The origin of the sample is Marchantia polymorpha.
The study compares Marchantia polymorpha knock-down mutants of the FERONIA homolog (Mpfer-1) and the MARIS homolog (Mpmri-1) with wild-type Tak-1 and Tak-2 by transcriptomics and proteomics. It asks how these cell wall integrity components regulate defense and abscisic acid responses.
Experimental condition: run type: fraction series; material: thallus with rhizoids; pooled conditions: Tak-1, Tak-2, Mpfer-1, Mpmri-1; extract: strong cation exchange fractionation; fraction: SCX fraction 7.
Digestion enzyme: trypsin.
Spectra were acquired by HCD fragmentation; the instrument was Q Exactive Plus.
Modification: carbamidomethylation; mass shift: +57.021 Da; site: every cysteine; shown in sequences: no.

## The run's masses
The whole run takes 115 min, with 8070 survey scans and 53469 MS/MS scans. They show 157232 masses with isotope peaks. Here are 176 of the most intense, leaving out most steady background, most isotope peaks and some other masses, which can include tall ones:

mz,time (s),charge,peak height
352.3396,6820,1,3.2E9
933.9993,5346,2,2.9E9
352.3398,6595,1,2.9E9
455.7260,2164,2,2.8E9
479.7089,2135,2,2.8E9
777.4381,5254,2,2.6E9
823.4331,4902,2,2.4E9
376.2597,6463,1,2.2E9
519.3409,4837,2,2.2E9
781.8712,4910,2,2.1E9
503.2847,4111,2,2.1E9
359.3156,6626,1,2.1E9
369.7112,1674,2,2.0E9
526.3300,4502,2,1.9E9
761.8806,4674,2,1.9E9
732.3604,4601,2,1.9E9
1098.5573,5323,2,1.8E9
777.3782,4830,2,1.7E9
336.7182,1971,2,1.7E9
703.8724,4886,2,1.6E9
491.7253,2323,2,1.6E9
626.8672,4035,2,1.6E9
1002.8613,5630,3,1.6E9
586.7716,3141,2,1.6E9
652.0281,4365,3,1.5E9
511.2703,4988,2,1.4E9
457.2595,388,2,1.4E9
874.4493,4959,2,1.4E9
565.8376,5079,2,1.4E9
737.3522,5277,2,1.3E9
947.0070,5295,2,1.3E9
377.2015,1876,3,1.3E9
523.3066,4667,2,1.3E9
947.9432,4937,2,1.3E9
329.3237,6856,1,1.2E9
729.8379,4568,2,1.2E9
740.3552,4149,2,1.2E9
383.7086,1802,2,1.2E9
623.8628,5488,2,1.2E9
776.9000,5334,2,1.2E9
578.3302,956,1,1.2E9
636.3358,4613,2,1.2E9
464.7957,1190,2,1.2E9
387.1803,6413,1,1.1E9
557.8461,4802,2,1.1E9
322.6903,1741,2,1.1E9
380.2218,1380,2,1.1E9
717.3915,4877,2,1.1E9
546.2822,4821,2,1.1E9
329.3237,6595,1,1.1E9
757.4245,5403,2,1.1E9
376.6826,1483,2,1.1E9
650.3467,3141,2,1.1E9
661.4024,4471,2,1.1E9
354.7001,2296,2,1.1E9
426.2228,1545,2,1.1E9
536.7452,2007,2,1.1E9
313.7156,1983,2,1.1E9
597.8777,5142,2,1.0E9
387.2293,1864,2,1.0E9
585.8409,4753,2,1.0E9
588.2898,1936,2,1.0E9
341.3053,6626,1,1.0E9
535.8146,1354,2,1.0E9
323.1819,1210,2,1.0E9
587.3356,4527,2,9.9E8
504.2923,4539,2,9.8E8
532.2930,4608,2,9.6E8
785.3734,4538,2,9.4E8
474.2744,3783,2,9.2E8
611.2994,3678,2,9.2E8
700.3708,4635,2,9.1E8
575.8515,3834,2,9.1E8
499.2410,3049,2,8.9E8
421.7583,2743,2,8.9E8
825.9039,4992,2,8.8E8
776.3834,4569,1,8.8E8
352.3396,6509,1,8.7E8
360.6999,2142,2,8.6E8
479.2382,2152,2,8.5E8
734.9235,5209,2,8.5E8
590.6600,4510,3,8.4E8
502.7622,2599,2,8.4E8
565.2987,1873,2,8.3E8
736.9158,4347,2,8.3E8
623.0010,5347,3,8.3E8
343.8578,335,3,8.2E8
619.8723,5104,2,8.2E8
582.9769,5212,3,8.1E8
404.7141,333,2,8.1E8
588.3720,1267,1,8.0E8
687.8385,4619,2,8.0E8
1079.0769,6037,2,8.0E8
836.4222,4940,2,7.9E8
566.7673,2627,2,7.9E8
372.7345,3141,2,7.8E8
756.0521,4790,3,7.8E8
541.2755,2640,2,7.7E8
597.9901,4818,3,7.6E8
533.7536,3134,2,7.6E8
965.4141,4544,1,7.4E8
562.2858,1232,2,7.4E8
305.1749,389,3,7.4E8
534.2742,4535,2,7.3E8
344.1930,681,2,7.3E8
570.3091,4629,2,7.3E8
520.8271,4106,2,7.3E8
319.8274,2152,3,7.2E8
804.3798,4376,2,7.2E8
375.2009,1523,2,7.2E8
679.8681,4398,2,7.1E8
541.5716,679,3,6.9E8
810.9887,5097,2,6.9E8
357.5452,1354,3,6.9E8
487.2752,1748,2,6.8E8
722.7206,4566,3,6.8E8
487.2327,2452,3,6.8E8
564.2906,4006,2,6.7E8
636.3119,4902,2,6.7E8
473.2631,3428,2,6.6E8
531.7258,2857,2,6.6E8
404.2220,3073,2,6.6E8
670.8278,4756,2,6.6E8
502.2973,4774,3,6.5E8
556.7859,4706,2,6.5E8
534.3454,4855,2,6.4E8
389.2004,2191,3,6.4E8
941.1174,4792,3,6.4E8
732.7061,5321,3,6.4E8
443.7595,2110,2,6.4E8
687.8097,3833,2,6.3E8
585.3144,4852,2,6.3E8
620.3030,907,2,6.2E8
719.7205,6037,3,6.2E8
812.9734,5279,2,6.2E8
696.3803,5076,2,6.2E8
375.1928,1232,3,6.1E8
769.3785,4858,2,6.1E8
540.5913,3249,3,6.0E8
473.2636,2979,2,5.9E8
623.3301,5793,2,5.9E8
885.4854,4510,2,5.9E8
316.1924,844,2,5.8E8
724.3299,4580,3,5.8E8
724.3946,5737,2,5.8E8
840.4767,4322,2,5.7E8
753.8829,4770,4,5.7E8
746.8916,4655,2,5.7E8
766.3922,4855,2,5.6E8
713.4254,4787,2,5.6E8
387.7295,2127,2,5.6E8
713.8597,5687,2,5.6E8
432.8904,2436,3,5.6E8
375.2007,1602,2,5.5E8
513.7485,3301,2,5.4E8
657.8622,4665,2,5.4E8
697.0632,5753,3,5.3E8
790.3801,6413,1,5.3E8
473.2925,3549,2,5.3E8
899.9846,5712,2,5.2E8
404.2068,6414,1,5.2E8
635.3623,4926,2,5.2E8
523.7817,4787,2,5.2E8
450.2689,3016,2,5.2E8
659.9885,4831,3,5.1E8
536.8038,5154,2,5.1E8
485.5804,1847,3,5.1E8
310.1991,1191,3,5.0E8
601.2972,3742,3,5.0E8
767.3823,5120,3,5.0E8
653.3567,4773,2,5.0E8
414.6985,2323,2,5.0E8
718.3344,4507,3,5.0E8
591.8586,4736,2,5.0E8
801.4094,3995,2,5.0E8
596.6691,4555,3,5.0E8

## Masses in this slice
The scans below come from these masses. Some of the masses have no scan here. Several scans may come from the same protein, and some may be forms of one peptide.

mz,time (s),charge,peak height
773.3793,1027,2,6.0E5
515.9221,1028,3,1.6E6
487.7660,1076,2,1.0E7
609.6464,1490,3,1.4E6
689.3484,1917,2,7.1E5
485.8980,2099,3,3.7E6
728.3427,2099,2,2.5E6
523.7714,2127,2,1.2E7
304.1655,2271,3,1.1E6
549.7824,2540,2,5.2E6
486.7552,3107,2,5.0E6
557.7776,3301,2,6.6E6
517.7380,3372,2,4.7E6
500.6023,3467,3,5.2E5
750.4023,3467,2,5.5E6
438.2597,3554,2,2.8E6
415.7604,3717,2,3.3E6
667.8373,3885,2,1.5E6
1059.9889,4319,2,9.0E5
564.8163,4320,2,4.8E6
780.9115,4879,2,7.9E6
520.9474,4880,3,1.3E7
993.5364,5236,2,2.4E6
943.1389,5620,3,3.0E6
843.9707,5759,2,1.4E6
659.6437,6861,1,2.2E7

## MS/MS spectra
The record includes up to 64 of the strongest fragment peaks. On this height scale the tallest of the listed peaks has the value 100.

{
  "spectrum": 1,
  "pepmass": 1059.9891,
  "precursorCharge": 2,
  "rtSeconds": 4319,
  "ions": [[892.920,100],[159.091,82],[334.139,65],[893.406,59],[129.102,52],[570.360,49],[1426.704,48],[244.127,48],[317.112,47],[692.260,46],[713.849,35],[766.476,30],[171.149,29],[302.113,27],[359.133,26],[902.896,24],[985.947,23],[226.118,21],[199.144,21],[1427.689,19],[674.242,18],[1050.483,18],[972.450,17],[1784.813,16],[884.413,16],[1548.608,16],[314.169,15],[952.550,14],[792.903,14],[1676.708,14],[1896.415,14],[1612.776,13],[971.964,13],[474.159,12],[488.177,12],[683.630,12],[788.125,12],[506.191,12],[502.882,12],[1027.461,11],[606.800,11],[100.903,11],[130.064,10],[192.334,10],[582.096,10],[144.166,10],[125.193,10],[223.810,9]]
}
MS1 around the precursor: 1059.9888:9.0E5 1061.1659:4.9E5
Proposed peptides:
1. VVDKKPVADETEDWGDWE as its M+1 isotope	very strong, 99%
Protein: BSD domain-containing protein (AXG93_2839s1440, A0A176VDN7)
Marked peaks: 159.091: immonium W, 171.149: a2, 199.144: b2, 244.127: int(DK), 302.113: int(DW), 314.169: b3, 334.139: y2, 359.133: int(DWG), 474.159: int(DWGD), 488.177: y4-H2O, 506.191: y4, 570.360: b5, 692.260: y5, 713.849: b13++, 766.476: b7, 884.413: b16-NH3++, 892.920: b16++, 902.896: y15++, 952.550: b9, 985.947: b17++, 1050.483: p-H2O++, 1426.704: b13, 1548.608: y13, 1612.776: b14, 1676.708: y14, 1784.813: b16

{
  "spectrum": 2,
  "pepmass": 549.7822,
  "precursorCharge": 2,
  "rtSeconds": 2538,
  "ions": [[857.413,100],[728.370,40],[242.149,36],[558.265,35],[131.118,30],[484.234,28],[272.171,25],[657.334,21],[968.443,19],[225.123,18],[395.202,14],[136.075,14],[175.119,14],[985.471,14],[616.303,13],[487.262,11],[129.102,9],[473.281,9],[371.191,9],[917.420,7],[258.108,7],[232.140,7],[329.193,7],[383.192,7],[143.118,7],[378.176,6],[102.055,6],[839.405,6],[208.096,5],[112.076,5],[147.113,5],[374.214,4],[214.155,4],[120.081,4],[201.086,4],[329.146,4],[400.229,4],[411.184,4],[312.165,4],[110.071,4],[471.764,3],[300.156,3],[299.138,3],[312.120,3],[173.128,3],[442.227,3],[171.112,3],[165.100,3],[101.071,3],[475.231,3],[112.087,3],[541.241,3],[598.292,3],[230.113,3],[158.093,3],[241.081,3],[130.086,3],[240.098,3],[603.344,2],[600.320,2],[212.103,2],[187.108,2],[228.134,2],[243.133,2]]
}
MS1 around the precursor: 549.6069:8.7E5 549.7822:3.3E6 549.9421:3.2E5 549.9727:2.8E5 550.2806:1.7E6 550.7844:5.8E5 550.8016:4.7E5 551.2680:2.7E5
Proposed peptides:
1. IQEAVYYGR	very strong, 99%
Protein: UDP-glucose:glycoprotein glucosyltransferase (AXG93_3678s1030, A0A176WAF0)
Marked peaks: 101.071: immonium Q, 102.055: immonium E, 112.087: immonium R-NH3, 136.075: immonium Y, 143.118: int(AV-CO), 158.093: y1-NH3, 171.112: int(AV), 175.119: y1, 201.086: int(EA), 214.155: a2, 225.123: b2-NH3, 230.113: int(QE-CO), 232.140: y2, 240.098: int(QE-H2O), 242.149: b2, 258.108: int(QE), 300.156: int(EAV), 329.146: int(QEA), 371.191: b3, 378.176: y3-NH3, 395.202: y3, 442.227: b4, 484.234: y8-H2O++, 541.241: y4-NH3, 558.265: y4, 657.334: y5, 728.370: y6, 839.405: y7-H2O, 857.413: y7, 968.443: y8-NH3, 985.471: y8
Further peaks fit a co-eluting peptide: KSVSEEAEGIESAPGR/3 at m/z 549.27, with 329.193: y3, 400.229: y4, 487.262: y5, 616.303: y6, 917.420: b9

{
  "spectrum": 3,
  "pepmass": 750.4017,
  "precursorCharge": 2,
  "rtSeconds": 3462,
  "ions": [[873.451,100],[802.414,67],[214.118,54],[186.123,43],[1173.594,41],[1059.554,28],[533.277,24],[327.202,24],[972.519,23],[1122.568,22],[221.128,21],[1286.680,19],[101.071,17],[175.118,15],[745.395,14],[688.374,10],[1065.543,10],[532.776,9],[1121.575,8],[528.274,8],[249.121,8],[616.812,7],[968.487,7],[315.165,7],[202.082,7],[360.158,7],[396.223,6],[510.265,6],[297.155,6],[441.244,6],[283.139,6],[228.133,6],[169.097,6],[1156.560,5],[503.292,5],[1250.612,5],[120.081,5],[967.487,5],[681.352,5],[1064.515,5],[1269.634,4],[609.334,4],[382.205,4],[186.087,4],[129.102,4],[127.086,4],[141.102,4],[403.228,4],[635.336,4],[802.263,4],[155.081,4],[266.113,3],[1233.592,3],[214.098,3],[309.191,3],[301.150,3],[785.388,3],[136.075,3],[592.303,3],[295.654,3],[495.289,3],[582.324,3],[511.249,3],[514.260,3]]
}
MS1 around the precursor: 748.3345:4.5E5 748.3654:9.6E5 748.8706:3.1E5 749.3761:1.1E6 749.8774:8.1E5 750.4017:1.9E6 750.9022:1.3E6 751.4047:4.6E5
Proposed peptides:
1. NVLNSVAGGGQSQLR	very strong, 99%
Protein: UDP-glucose:glycoprotein glucosyltransferase (AXG93_3678s1030, A0A176WAF0)
Marked peaks: 101.071: immonium Q, 175.118: y1, 186.087: int(GQ), 186.123: a2, 202.082: int(NS), 214.118: b2, 228.133: int(LN), 283.139: int(NSV-H2O), 297.155: int(LNS-H2O), 301.150: int(NSV), 309.191: b3-H2O, 315.165: int(LNS), 327.202: b3, 441.244: b4, 503.292: y4, 510.265: b5-H2O, 511.249: b5-NH3, 528.274: b5, 609.334: b6-H2O, 681.352: b7-NH3, 688.374: y6, 745.395: y7, 785.388: y8-NH3, 802.414: y8, 873.451: y9, 972.519: y10, 1059.554: y11, 1156.560: y12-NH3, 1173.594: y12, 1286.680: y13

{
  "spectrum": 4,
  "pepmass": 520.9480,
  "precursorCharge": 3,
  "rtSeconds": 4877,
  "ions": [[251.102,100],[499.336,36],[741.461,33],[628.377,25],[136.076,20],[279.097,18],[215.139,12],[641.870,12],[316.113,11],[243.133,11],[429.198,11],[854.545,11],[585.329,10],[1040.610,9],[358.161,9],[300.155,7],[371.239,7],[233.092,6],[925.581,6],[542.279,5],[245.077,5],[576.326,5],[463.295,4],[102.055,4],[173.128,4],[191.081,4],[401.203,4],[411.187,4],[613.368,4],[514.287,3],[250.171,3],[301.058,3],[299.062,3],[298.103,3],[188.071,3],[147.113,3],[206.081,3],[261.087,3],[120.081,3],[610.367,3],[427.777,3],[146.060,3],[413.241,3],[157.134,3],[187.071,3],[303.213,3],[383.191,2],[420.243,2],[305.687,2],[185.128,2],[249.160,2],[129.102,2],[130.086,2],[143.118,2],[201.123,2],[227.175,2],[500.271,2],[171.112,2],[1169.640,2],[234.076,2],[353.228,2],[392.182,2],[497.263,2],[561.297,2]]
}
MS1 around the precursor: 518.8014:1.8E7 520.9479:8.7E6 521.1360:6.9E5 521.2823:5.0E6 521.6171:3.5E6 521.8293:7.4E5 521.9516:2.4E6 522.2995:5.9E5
Proposed peptides:
1. DYLEDALLEPVRK	very strong, 99%
Protein: UDP-glucose:glycoprotein glucosyltransferase (AXG93_3678s1030, A0A176WAF0)
Marked peaks: 102.055: immonium E, 129.102: y1-H2O, 130.086: y1-NH3, 136.076: immonium Y, 147.113: y1, 157.134: int(AL-CO), 185.128: int(AL), 187.071: int(DA), 215.139: int(LE-CO), 227.175: int(LL), 243.133: int(LE), 245.077: int(ED), 250.171: y4++, 251.102: a2, 261.087: b2-H2O, 279.097: b2, 298.103: int(EDA-H2O), 300.155: int(DAL), 303.213: y2, 305.687: y5-H2O++, 316.113: int(EDA), 353.228: int(PVR), 358.161: int(LED), 392.182: b3, 413.241: int(DALL), 427.777: y7++, 429.198: int(LEDA), 463.295: y8++, 499.336: y4, 576.326: y10-H2O++, 585.329: y10++, 610.367: y5-H2O, 628.377: y5, 641.870: y11++, 741.461: y6, 854.545: y7, 925.581: y8, 1040.610: y9

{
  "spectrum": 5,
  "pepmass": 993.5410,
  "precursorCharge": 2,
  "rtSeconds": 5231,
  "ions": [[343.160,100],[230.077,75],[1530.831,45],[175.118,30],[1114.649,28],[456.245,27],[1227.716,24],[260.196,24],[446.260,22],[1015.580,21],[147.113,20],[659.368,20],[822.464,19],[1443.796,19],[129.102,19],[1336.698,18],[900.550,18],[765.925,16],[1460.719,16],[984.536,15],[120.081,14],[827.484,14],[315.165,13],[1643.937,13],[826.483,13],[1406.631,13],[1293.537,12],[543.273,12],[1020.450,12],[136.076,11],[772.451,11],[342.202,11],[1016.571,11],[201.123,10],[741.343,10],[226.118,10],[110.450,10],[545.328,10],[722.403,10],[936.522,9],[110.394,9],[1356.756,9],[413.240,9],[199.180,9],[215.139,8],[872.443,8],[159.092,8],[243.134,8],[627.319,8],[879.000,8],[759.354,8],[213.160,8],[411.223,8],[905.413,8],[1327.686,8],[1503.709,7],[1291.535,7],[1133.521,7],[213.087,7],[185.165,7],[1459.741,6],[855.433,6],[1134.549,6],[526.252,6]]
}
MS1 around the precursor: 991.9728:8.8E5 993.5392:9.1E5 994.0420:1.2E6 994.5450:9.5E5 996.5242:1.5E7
Proposed peptides:
1. DNLLSSEIVDKINVGELK	very strong, 99%
Protein: UDP-glucose:glycoprotein glucosyltransferase (AXG93_3678s1030, A0A176WAF0)
Marked peaks: 129.102: y1-H2O, 147.113: y1, 185.165: int(IV-CO), 201.123: int(LS), 213.160: int(IV), 215.139: int(EI-CO), 230.077: b2, 243.134: int(EI), 260.196: y2, 315.165: a3, 342.202: int(EIV), 343.160: b3, 446.260: y4, 456.245: b4, 526.252: b5-NH3, 543.273: b5, 545.328: y5, 659.368: y6, 722.403: y13++, 741.343: b7-H2O, 759.354: b7, 765.925: y14++, 772.451: y7, 822.464: y15++, 855.433: b16-NH3++, 872.443: b8, 879.000: y16++, 900.550: y8, 984.536: p-H2O++, 1015.580: y9, 1114.649: y10, 1227.716: y11, 1327.686: b12, 1356.756: y12, 1443.796: y13, 1530.831: y14, 1643.937: y15

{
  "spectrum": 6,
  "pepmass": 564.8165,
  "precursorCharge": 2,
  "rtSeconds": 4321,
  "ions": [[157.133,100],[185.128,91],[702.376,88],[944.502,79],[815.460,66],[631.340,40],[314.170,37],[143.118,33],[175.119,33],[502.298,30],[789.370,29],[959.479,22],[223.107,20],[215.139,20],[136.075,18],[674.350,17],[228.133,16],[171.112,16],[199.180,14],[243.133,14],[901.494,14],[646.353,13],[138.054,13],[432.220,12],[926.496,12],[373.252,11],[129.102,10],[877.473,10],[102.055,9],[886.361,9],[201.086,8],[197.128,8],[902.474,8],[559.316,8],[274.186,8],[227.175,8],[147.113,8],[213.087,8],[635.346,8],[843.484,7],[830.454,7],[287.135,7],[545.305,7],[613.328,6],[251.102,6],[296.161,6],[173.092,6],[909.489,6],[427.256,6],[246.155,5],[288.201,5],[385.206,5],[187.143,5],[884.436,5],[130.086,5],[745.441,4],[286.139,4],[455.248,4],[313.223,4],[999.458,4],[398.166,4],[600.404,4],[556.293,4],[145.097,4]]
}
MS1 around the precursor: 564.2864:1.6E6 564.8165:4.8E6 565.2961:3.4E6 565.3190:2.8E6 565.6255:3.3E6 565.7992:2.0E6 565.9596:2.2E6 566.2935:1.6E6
Proposed peptides:
1. ALELAEEVVR	very strong, 99%
Protein: Uncharacterized protein (AXG93_4751s1080, A0A176VFI2)
Marked peaks: 102.055: immonium E, 157.133: a2, 173.092: int(AE-CO), 175.119: y1, 185.128: b2, 201.086: int(AE), 215.139: int(LE-CO), 243.133: int(LE), 274.186: y2, 296.161: b3-H2O, 314.170: b3, 373.252: y3, 427.256: b4, 502.298: y4, 613.328: y5-H2O, 631.340: y5, 702.376: y6, 815.460: y7, 926.496: y8-H2O, 944.502: y8

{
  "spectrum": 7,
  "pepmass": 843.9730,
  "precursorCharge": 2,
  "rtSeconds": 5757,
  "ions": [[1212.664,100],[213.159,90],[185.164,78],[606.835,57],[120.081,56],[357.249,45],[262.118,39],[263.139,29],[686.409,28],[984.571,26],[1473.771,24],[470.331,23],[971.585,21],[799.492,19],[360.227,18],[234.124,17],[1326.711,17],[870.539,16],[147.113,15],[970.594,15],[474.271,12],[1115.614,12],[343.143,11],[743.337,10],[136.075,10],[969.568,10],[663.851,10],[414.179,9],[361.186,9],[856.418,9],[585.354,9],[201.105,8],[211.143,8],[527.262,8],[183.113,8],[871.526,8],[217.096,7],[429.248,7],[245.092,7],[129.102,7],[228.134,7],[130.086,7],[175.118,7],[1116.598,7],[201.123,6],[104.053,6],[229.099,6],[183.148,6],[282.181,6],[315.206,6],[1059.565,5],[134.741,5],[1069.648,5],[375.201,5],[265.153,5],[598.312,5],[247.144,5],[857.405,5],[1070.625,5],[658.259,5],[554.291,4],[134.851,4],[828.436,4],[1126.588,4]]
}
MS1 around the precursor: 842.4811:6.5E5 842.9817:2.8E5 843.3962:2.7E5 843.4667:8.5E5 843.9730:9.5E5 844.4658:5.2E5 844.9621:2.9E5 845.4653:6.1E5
Proposed peptides:
1. IVFNPMNAITDLPLK as its M+1 isotope	very strong, 99%
Protein: UDP-glucose:glycoprotein glucosyltransferase (AXG93_3678s1030, A0A176WAF0)
Marked peaks: 104.053: immonium M, 120.081: immonium F, 129.102: y1-H2O, 130.086: y1-NH3, 147.113: y1, 183.148: int(LP-CO), 185.164: a2, 201.105: int(PM-CO), 211.143: int(LP), 213.159: b2, 229.099: int(PM), 234.124: int(FN-CO), 247.144: int(VF), 262.118: int(FN), 343.143: int(NPM), 357.249: y3, 360.227: b3, 361.186: int(VFN), 414.179: int(PMNA), 470.331: y4, 474.271: b4, 527.262: int(PMNAI), 554.291: b5-NH3, 585.354: y5, 606.835: y11++, 663.851: y12++, 686.409: y6, 799.492: y7, 984.571: y9, 1115.614: y10, 1212.664: y11, 1326.711: y12, 1473.771: y13

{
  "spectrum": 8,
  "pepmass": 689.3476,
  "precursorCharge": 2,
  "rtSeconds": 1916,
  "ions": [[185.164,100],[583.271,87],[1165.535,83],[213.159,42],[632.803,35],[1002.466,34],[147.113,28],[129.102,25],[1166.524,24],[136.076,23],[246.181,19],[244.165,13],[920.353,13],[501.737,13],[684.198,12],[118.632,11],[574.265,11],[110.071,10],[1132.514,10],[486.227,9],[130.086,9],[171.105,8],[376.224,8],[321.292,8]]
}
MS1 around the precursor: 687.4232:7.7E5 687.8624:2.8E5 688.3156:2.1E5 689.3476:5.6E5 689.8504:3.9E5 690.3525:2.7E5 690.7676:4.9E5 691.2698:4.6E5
Proposed peptides: none found

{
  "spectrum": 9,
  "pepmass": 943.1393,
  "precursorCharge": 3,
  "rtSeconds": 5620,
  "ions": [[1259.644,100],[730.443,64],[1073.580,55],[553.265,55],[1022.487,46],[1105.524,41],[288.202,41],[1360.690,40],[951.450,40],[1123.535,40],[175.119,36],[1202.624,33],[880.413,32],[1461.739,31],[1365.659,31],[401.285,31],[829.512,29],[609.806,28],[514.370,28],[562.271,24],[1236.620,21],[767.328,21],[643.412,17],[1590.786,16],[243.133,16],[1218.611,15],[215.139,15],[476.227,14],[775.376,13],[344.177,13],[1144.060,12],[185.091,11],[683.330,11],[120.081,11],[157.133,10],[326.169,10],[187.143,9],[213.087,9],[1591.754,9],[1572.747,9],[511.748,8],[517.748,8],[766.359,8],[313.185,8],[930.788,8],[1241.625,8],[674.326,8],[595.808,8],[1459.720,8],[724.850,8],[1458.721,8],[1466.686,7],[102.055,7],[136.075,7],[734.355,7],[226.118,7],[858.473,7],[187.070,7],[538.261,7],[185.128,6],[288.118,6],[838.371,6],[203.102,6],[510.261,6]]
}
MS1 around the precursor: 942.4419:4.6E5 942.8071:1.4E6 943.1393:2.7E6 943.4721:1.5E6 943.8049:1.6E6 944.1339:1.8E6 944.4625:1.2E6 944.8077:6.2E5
Proposed peptides:
1. AIESHGGDIAATLETTGEEDVSELIIR as its M+1 isotope	very strong, 99%
Protein: UDP-glucose:glycoprotein glucosyltransferase (AXG93_3678s1030, A0A176WAF0)
Marked peaks: 102.055: immonium E, 157.133: a2, 175.119: y1, 185.091: int(TT-H2O), 185.128: b2, 187.070: int(GE), 187.143: int(TL-CO), 203.102: int(TT), 215.139: int(TL), 243.133: int(IE), 288.118: int(TGE), 288.202: y2, 401.285: y3, 476.227: b10++, 511.748: b11++, 514.370: y4, 538.261: b5, 553.265: b12-H2O++, 562.271: b12++, 609.806: b13-H2O++, 643.412: y5, 674.326: b14-H2O++, 683.330: b14++, 724.850: b15-H2O++, 730.443: y6, 767.328: b8, 775.376: b16-H2O++, 829.512: y7, 880.413: b9, 951.450: b10, 1022.487: b11, 1073.580: y9, 1105.524: b12-H2O, 1123.535: b12, 1202.624: y10, 1218.611: b13-H2O, 1236.620: b13, 1241.625: y11-H2O, 1259.644: y11, 1360.690: y12, 1365.659: b14, 1461.739: y13, 1590.786: y14

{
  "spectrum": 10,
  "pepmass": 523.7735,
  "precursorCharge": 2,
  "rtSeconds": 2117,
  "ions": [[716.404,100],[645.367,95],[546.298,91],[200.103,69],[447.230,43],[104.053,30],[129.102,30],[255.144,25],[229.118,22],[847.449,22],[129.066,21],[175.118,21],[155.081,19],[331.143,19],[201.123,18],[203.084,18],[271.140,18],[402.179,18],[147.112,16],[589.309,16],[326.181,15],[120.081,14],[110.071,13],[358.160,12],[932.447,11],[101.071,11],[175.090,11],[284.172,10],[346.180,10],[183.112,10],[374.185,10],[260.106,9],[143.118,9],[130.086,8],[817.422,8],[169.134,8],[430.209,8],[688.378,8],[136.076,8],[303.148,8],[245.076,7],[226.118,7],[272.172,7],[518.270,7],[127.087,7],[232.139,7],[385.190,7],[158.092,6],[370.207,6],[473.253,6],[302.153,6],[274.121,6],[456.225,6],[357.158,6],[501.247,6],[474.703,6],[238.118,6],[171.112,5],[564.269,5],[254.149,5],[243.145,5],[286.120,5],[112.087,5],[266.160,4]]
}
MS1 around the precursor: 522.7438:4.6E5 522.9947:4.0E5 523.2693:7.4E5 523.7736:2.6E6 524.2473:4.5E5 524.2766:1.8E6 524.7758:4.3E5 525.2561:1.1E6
Proposed peptides:
1. AGAMAVVTNGR	very strong, 99%
Protein: UDP-glucose:glycoprotein glucosyltransferase (AXG93_3678s1030, A0A176WAF0)
Marked peaks: 101.071: a2, 104.053: immonium M, 112.087: immonium R-NH3, 129.066: b2, 143.118: int(AV-CO), 158.092: y1-NH3, 171.112: int(AV), 175.090: int(AM-CO), 175.118: y1, 183.112: int(VT-H2O), 200.103: b3, 201.123: int(VT), 203.084: int(AM), 232.139: y2, 260.106: int(GAM), 274.121: int(AMA), 302.153: int(MAV), 303.148: a4, 331.143: b4, 346.180: y3, 374.185: a5, 402.179: b5, 447.230: y4, 473.253: a6, 501.247: b6, 546.298: y5, 645.367: y6, 716.404: y7, 847.449: y8

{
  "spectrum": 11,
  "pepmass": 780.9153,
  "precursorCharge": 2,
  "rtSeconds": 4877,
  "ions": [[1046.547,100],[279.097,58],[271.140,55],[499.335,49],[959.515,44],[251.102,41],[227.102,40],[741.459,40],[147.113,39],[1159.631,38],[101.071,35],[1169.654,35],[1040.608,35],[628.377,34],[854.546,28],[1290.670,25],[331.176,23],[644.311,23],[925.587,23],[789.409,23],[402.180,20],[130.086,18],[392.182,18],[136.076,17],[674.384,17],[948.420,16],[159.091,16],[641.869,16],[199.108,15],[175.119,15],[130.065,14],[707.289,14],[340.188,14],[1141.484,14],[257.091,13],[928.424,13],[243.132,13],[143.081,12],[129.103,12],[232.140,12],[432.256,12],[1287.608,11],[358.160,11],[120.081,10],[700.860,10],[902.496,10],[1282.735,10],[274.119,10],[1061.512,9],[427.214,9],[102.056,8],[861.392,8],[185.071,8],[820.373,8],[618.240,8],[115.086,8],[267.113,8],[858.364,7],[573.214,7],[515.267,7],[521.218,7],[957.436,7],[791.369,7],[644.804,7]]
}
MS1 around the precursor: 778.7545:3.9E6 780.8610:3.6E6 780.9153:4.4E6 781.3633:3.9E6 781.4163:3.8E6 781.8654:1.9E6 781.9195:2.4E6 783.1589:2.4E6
The same neutral mass as scan 4, in a different charge state and at about the same time. The peaks in common include scan 4's y1, y4, y5, y6, y7, y8, y9 and y11++.
Proposed peptides:
1. DYLEDALLEPVRK	very strong, 99%
Protein: UDP-glucose:glycoprotein glucosyltransferase (AXG93_3678s1030, A0A176WAF0)
Marked peaks: 102.056: immonium E, 129.103: y1-H2O, 130.086: y1-NH3, 136.076: immonium Y, 147.113: y1, 251.102: a2, 279.097: b2, 340.188: int(LEP), 358.160: int(LED), 392.182: b3, 499.335: y4, 618.240: b5-H2O, 628.377: y5, 641.869: y11++, 707.289: b6, 741.459: y6, 820.373: b7, 854.546: y7, 925.587: y8, 1040.608: y9, 1169.654: y10, 1282.735: y11

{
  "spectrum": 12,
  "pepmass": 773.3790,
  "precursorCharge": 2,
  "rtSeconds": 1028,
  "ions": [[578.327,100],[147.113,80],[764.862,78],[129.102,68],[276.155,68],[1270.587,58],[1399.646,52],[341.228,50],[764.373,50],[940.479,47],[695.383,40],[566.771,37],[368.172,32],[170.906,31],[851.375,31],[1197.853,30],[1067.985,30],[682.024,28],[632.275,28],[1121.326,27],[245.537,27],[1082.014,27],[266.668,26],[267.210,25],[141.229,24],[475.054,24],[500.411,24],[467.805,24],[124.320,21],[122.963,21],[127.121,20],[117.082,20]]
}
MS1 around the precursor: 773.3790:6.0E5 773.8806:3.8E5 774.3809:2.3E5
Proposed peptides:
1. IARPAADSSANSEEK	strong, 90%
Protein: AB hydrolase-1 domain-containing protein (AXG93_1154s1810, A0A176WT79)
Marked peaks: 129.102: y1-H2O, 147.113: y1, 276.155: y2, 341.228: b3, 695.383: b7, 764.373: p-H2O++, 764.862: p-NH3++, 851.375: y8, 940.479: b10, 1399.646: b14

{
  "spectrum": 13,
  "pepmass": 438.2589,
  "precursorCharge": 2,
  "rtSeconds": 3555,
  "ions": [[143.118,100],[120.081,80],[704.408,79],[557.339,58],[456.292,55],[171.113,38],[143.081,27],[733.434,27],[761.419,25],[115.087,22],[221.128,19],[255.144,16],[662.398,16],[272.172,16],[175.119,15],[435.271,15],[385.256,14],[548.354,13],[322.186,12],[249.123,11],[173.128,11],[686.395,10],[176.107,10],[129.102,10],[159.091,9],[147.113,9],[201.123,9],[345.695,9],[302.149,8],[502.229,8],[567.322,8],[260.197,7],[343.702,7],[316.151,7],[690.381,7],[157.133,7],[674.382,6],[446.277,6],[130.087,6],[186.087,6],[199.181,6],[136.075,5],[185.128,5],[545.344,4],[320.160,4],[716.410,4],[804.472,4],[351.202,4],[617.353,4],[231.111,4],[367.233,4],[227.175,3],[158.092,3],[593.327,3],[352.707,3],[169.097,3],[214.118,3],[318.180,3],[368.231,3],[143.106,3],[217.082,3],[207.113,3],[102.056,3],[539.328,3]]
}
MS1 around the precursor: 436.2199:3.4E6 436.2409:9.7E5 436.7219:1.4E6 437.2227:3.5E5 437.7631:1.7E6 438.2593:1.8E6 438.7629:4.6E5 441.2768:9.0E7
Proposed peptides:
1. AAANLIFR	very strong, 99%
Protein: Amidohydrolase-related domain-containing protein (Mp_4g10160, A0AAF6B8C5)
Marked peaks: 115.087: a2, 120.081: immonium F, 143.081: b2, 158.092: y1-NH3, 175.119: y1, 214.118: b3, 322.186: y2, 435.271: y3, 548.354: y4, 662.398: y5, 716.410: y6-NH3, 733.434: y6, 804.472: y7
Further peaks fit a co-eluting peptide: AVFTALPR/2 at m/z 437.76, with 171.113: b2, 272.172: y2, 318.180: b3, 385.256: y3, 456.292: y4, 557.339: y5, 704.408: y6

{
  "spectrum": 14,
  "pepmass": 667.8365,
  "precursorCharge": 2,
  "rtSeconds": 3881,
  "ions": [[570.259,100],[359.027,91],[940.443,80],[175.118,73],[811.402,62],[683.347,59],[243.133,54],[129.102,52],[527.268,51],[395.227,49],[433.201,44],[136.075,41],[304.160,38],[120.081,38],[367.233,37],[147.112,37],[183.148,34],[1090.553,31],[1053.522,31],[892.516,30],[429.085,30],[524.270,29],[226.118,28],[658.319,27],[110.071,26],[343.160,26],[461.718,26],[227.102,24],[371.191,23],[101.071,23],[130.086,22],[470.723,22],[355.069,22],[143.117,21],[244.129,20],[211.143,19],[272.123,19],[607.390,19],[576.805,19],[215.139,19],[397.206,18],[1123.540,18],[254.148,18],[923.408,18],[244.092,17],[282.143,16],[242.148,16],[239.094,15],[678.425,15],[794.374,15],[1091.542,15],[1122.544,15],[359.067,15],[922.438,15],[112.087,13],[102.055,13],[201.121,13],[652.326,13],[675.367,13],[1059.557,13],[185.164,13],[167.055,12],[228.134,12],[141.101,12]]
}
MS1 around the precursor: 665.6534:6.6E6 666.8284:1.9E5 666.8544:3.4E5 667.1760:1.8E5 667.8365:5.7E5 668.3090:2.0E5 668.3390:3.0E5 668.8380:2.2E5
Proposed peptides:
1. [-17.0265]-QAVLEQIHEER	very strong, 99%
Protein: UDP-glucose:glycoprotein glucosyltransferase (AXG93_3678s1030, A0A176WAF0)
Marked peaks: 101.071: immonium Q, 102.055: immonium E, 110.071: immonium H, 112.087: immonium R-NH3, 175.118: y1, 215.139: int(LE-CO), 242.148: int(QI), 243.133: int(LE), 254.148: a3, 282.143: b3, 304.160: y2, 367.233: a4, 371.191: int(LEQ), 395.227: b4, 433.201: y3, 461.718: y7-H2O++, 470.723: y7++, 524.270: b5, 527.268: y8++, 570.259: y4, 576.805: y9++, 652.326: b6, 683.347: y5, 794.374: y6-NH3, 811.402: y6, 922.438: y7-H2O, 923.408: y7-NH3, 940.443: y7, 1053.522: y8

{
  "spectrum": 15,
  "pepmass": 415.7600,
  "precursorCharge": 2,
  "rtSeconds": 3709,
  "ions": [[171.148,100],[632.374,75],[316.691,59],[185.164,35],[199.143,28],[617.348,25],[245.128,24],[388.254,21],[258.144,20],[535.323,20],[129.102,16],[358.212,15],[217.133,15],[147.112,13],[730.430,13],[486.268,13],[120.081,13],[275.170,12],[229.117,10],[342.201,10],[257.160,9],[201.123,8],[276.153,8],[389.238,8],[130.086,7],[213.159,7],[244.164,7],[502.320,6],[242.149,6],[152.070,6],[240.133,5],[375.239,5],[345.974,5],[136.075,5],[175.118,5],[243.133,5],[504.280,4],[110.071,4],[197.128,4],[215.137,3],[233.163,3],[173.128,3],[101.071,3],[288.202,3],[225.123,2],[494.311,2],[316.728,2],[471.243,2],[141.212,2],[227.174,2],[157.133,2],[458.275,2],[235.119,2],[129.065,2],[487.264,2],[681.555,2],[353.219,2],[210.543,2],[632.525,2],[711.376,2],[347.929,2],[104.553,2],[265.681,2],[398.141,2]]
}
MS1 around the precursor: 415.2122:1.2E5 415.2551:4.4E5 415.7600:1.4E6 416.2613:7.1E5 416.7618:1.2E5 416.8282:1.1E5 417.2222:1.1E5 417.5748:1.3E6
Proposed peptides:
1. VVPFLQK	strong, 90%
Protein: UDP-glucose:glycoprotein glucosyltransferase (AXG93_3678s1030, A0A176WAF0)
Marked peaks: 101.071: immonium Q, 120.081: immonium F, 129.102: y1-H2O, 130.086: y1-NH3, 147.112: y1, 171.148: a2, 197.128: int(VP), 199.143: b2, 217.133: int(PF-CO), 242.149: int(LQ), 245.128: int(PF), 257.160: y2-H2O, 258.144: y2-NH3, 275.170: y2, 316.691: y5++, 358.212: int(PFL), 388.254: y3, 486.268: int(PFLQ), 535.323: y4, 632.374: y5

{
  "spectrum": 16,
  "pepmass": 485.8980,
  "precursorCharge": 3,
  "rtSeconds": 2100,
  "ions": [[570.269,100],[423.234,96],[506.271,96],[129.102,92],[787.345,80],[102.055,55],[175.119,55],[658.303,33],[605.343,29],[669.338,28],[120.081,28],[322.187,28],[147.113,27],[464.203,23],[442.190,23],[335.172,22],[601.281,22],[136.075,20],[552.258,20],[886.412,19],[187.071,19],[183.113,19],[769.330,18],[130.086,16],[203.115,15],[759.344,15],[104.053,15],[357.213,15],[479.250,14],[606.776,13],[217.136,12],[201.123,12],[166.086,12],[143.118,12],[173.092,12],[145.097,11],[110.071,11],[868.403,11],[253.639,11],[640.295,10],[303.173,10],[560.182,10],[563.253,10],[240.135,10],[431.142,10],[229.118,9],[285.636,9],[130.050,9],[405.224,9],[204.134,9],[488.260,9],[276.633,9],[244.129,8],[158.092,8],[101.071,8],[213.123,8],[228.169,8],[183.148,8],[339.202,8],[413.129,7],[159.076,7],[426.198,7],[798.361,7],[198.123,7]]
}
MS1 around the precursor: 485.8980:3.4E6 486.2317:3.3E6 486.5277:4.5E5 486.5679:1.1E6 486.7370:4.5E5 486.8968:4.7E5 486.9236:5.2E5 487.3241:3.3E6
Proposed peptides:
1. KVEEDGEVM[+15.9949]TFR	very strong, 99%
Protein: UDP-glucose:glycoprotein glucosyltransferase (AXG93_3678s1030, A0A176WAF0)
Marked peaks: 102.055: immonium E, 104.053: immonium M, 120.081: immonium F, 158.092: y1-NH3, 159.076: int(GE-CO), 175.119: y1, 187.071: int(GE), 201.123: int(VE-CO), 203.115: y3-H2O++, 228.169: b2, 229.118: int(VE), 253.639: y4-CH4SO++, 276.633: y4-H2O++, 285.636: y4++, 303.173: y5-CH4SO++, 322.187: y2, 335.172: y5++, 339.202: b3-H2O, 357.213: b3, 405.224: y3-H2O, 423.234: y3, 431.142: int(EEDG), 506.271: y4-CH4SO, 552.258: y4-H2O, 570.269: y4, 601.281: b5, 605.343: y5-CH4SO, 640.295: b6-H2O, 658.303: b6, 669.338: y5, 769.330: b7-H2O, 787.345: b7, 868.403: b8-H2O, 886.412: b8

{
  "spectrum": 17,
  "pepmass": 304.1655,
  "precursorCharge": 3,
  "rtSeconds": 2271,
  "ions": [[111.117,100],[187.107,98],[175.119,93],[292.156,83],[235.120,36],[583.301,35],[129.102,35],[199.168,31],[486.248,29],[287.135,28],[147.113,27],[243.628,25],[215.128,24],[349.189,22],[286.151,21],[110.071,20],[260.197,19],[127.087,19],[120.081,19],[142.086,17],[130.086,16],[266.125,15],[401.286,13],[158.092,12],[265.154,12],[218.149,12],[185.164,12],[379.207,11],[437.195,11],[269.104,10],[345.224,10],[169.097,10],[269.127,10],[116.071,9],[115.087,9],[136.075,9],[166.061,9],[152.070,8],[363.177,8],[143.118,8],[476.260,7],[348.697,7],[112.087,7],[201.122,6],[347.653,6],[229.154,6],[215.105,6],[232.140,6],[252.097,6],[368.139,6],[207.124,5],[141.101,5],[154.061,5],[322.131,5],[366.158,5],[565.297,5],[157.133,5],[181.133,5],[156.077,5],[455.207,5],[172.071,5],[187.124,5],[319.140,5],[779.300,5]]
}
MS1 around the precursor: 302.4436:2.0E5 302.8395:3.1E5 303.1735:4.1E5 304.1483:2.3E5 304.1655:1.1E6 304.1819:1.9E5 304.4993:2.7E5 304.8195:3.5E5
Proposed peptides:
1. DVIPHMAK	very strong, 99%
Protein: UDP-glucose:glycoprotein glucosyltransferase (AXG93_3678s1030, A0A176WAF0)
Marked peaks: 110.071: immonium H, 129.102: y1-H2O, 130.086: y1-NH3, 147.113: y1, 187.107: a2, 201.122: y2-NH3, 215.105: b2, 218.149: y2, 243.628: y4++, 292.156: y5++, 348.697: y6++, 349.189: y3, 366.158: int(PHM), 437.195: int(PHMA), 486.248: y4, 583.301: y5

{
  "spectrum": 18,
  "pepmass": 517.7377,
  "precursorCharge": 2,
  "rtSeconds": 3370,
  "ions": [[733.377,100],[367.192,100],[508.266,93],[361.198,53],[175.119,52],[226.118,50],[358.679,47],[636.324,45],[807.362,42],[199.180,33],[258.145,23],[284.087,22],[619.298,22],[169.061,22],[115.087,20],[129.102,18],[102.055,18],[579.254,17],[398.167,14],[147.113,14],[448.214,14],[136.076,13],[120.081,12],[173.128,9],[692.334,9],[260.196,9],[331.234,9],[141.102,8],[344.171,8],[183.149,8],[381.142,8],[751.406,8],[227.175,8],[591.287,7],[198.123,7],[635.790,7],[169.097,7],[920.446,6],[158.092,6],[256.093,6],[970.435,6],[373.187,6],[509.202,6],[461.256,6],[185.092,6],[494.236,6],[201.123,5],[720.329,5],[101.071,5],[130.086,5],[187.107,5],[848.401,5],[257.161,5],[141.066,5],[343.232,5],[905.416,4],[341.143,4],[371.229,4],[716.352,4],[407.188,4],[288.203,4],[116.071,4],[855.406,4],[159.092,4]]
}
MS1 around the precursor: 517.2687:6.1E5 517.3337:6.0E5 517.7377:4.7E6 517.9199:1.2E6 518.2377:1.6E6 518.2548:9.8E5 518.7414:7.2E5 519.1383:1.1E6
Proposed peptides:
1. EGDPQFWR	very strong, 99%
Protein: UDP-glucose:glycoprotein glucosyltransferase (AXG93_3678s1030, A0A176WAF0)
Marked peaks: 101.071: immonium Q, 102.055: a1, 120.081: immonium F, 158.092: y1-NH3, 159.092: immonium W, 169.061: b2-H2O, 175.119: y1, 198.123: int(PQ-CO), 226.118: int(PQ), 284.087: b3-H2O, 341.143: int(DPQ), 344.171: y2-NH3, 358.679: y5-NH3++, 361.198: y2, 367.192: y5++, 373.187: int(PQF), 381.142: b4-H2O, 398.167: int(GDPQ), 508.266: y3, 509.202: b5-H2O, 619.298: y4-NH3, 636.324: y4, 716.352: y5-NH3, 733.377: y5, 848.401: y6
Further peaks fit a co-eluting peptide: APIDGKDYLMGSER/3 at m/z 517.92, with 169.097: b2, 448.214: y4, 579.254: y5, 692.334: y6, 855.406: y7

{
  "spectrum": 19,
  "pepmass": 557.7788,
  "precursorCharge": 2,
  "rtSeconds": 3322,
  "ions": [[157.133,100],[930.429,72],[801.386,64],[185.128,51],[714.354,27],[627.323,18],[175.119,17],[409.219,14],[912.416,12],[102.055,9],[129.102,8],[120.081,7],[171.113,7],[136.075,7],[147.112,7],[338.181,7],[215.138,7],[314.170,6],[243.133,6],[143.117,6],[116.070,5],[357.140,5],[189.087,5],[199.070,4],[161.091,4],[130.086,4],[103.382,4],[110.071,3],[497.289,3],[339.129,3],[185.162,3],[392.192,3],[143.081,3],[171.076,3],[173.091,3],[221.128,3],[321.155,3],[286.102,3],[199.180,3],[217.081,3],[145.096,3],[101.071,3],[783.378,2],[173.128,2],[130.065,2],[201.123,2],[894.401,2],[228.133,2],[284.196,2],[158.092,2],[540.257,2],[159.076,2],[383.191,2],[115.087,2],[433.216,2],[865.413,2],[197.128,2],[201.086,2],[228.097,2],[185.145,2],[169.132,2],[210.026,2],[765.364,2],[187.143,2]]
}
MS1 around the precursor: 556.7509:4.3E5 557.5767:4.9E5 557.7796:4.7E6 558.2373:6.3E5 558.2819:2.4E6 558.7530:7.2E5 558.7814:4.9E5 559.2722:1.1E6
Proposed peptides:
1. ALESSAFAYR	very strong, 99%
Protein: UDP-glucose:glycoprotein glucosyltransferase (AXG93_3678s1030, A0A176WAF0)
Marked peaks: 102.055: immonium E, 120.081: immonium F, 136.075: immonium Y, 157.133: a2, 158.092: y1-NH3, 159.076: int(SA), 175.119: y1, 185.128: b2, 189.087: int(ES-CO), 199.070: int(ES-H2O), 215.138: int(LE-CO), 217.081: int(ES), 243.133: int(LE), 314.170: b3, 321.155: y2-NH3, 338.181: y2, 383.191: b4-H2O, 392.192: y3-NH3, 409.219: y3, 627.323: y5, 714.354: y6, 783.378: y7-H2O, 801.386: y7, 912.416: y8-H2O, 930.429: y8

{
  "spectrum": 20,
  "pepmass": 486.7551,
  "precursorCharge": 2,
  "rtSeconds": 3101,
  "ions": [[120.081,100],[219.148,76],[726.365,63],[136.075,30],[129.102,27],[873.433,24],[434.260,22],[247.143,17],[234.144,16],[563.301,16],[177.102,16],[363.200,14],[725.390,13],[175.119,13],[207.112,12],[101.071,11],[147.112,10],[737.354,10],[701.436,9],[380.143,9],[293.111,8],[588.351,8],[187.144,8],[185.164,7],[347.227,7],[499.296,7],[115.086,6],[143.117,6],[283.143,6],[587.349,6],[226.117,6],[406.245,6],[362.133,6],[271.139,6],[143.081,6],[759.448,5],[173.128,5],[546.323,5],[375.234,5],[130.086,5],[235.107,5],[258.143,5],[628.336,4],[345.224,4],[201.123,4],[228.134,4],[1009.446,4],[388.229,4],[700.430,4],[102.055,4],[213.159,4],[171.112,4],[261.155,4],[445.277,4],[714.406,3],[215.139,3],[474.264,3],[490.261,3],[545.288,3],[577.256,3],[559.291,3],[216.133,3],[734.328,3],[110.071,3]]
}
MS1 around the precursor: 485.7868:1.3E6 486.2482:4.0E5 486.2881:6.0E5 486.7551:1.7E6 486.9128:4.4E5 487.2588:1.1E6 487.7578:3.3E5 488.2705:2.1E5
Proposed peptides:
1. VFYESLSK	very strong, 99%
Protein: UDP-glucose:glycoprotein glucosyltransferase (AXG93_3678s1030, A0A176WAF0)
Marked peaks: 102.055: immonium E, 120.081: immonium F, 129.102: y1-H2O, 130.086: y1-NH3, 136.075: immonium Y, 147.112: y1, 173.128: int(SL-CO), 201.123: int(SL), 216.133: y2-H2O, 219.148: a2, 234.144: y2, 247.143: b2, 293.111: int(YE), 347.227: y3, 362.133: int(YES-H2O), 380.143: int(YES), 434.260: y4, 545.288: y5-H2O, 563.301: y5, 726.365: y6, 873.433: y7
Further peaks fit a co-eluting peptide: AAQIIEGIR/2 at m/z 485.79, with 143.081: b2, 175.119: y1, 271.139: b3, 345.224: y3, 474.264: y4, 587.349: y5, 700.430: y6

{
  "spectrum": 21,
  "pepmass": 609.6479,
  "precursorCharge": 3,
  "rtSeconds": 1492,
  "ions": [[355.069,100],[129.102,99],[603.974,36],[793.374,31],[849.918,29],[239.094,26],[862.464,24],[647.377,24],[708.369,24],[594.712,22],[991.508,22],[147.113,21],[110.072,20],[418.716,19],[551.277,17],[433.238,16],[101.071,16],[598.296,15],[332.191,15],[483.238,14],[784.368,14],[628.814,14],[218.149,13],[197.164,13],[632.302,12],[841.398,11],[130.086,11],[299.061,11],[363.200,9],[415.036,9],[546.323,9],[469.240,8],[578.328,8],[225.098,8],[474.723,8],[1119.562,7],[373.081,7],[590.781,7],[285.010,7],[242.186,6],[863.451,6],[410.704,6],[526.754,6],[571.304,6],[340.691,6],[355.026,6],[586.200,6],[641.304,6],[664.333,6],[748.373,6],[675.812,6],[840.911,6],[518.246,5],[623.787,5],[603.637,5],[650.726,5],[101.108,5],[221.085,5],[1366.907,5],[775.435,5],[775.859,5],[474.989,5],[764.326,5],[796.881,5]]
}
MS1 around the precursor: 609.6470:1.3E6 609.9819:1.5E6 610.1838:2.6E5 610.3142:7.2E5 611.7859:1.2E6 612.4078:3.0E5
Proposed peptides:
1. KLEEAHQESQTLTNAK	very strong, 99%
Protein: t-SNARE coiled-coil homology domain-containing protein (AXG93_1160s1150, A0A176VLB9)
Marked peaks: 101.071: immonium Q, 101.108: a1, 110.072: immonium H, 129.102: y1-H2O, 130.086: y1-NH3, 147.113: y1, 218.149: y2, 242.186: b2, 332.191: y3, 418.716: b7++, 433.238: y4, 474.723: b8-NH3++, 483.238: b8++, 518.246: b9-NH3++, 526.754: b9++, 546.323: y5, 551.277: y10-H2O++, 571.304: b5, 590.781: b10++, 603.637: p-H2O+++, 603.974: p-NH3+++, 628.814: y11++, 632.302: b11-H2O++, 641.304: b11++, 647.377: y6, 664.333: y12++, 708.369: b6, 748.373: b13++, 775.435: y7, 784.368: y14-H2O++, 793.374: y14++, 796.881: b14-NH3++, 840.911: b15++, 841.398: y15-NH3++, 849.918: y15++, 862.464: y8, 991.508: y9, 1119.562: y10

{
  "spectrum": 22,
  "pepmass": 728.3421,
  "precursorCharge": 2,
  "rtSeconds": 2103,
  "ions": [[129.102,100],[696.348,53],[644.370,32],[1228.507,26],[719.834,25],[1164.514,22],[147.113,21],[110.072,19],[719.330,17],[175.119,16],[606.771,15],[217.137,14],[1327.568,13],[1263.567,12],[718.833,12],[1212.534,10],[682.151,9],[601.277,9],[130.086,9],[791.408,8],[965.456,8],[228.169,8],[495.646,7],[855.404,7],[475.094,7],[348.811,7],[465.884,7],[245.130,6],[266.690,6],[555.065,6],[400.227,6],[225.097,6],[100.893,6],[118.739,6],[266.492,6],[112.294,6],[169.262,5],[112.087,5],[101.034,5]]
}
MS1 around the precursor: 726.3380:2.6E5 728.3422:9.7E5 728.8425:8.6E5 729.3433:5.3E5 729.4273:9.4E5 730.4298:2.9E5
The same neutral mass as scan 16, at another charge and at about the same time. The peaks in common include scan 16's b2, b5 and y1.
Proposed peptides:
1. KVEEDGEVM[+15.9949]TFR	strong, 90%
Protein: UDP-glucose:glycoprotein glucosyltransferase (AXG93_3678s1030, A0A176WAF0)
Marked peaks: 112.087: immonium R-NH3, 175.119: y1, 228.169: b2, 601.277: b5, 719.330: p-H2O++, 719.834: p-NH3++, 855.404: y7, 1164.514: y10-CH4SO, 1228.507: y10, 1263.567: b11-H2O, 1327.568: y11

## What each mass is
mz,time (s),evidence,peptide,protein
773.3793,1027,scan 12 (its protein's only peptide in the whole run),IARPAADSSANSEEK,AB hydrolase-1 domain-containing protein (A0A176WT79) (rests on one peptide)
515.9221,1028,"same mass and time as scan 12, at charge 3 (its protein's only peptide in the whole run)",IARPAADSSANSEEK,AB hydrolase-1 domain-containing protein (A0A176WT79) (rests on one peptide)
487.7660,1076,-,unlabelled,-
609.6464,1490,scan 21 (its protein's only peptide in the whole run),KLEEAHQESQTLTNAK,t-SNARE coiled-coil homology domain-containing protein (A0A176VLB9) (rests on one peptide)
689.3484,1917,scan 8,unlabelled,-
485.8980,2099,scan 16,KVEEDGEVM[+15.9949]TFR,UDP-glucose:glycoprotein glucosyltransferase (A0A176WAF0)
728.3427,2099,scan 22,KVEEDGEVM[+15.9949]TFR,UDP-glucose:glycoprotein glucosyltransferase (A0A176WAF0)
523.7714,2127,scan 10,AGAMAVVTNGR,UDP-glucose:glycoprotein glucosyltransferase (A0A176WAF0)
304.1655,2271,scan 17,DVIPHMAK,UDP-glucose:glycoprotein glucosyltransferase (A0A176WAF0)
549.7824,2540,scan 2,IQEAVYYGR,UDP-glucose:glycoprotein glucosyltransferase (A0A176WAF0)
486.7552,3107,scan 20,VFYESLSK,UDP-glucose:glycoprotein glucosyltransferase (A0A176WAF0)
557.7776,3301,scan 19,ALESSAFAYR,UDP-glucose:glycoprotein glucosyltransferase (A0A176WAF0)
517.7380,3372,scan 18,EGDPQFWR,UDP-glucose:glycoprotein glucosyltransferase (A0A176WAF0)
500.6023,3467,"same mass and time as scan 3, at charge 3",NVLNSVAGGGQSQLR,UDP-glucose:glycoprotein glucosyltransferase (A0A176WAF0)
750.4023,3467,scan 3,NVLNSVAGGGQSQLR,UDP-glucose:glycoprotein glucosyltransferase (A0A176WAF0)
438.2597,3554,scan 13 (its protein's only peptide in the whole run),AAANLIFR,Amidohydrolase-related domain-containing protein (A0AAF6B8C5) (rests on one peptide)
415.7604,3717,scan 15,VVPFLQK,UDP-glucose:glycoprotein glucosyltransferase (A0A176WAF0)
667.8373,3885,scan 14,[-17.0265]-QAVLEQIHEER,UDP-glucose:glycoprotein glucosyltransferase (A0A176WAF0)
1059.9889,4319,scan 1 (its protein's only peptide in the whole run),VVDKKPVADETEDWGDWE as its M+1 isotope,BSD domain-containing protein (A0A176VDN7) (rests on one peptide)
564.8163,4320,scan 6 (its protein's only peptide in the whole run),ALELAEEVVR,Uncharacterized protein (A0A176VFI2) (rests on one peptide)
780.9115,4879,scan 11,DYLEDALLEPVRK,UDP-glucose:glycoprotein glucosyltransferase (A0A176WAF0)
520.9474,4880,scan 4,DYLEDALLEPVRK,UDP-glucose:glycoprotein glucosyltransferase (A0A176WAF0)
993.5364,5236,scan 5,DNLLSSEIVDKINVGELK,UDP-glucose:glycoprotein glucosyltransferase (A0A176WAF0)
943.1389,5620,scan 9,AIESHGGDIAATLETTGEEDVSELIIR as its M+1 isotope,UDP-glucose:glycoprotein glucosyltransferase (A0A176WAF0)
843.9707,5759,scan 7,IVFNPMNAITDLPLK as its M+1 isotope,UDP-glucose:glycoprotein glucosyltransferase (A0A176WAF0)
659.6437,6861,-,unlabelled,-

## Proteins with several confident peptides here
- Scans 2, 3, 4, 5, 7, 9, 10, 11, 14, 15, 16, 17, 18, 19, 20 and 22: 14 peptides of UDP-glucose:glycoprotein glucosyltransferase (AXG93_3678s1030, A0A176WAF0). These scans cover residues 65-72, 323-352, 561-587, 661-670, 707-715, 859-865, 904-927, 938-948, 1075-1089, 1321-1335, 1385-1392 and 1520-1527 of its 1653 residues.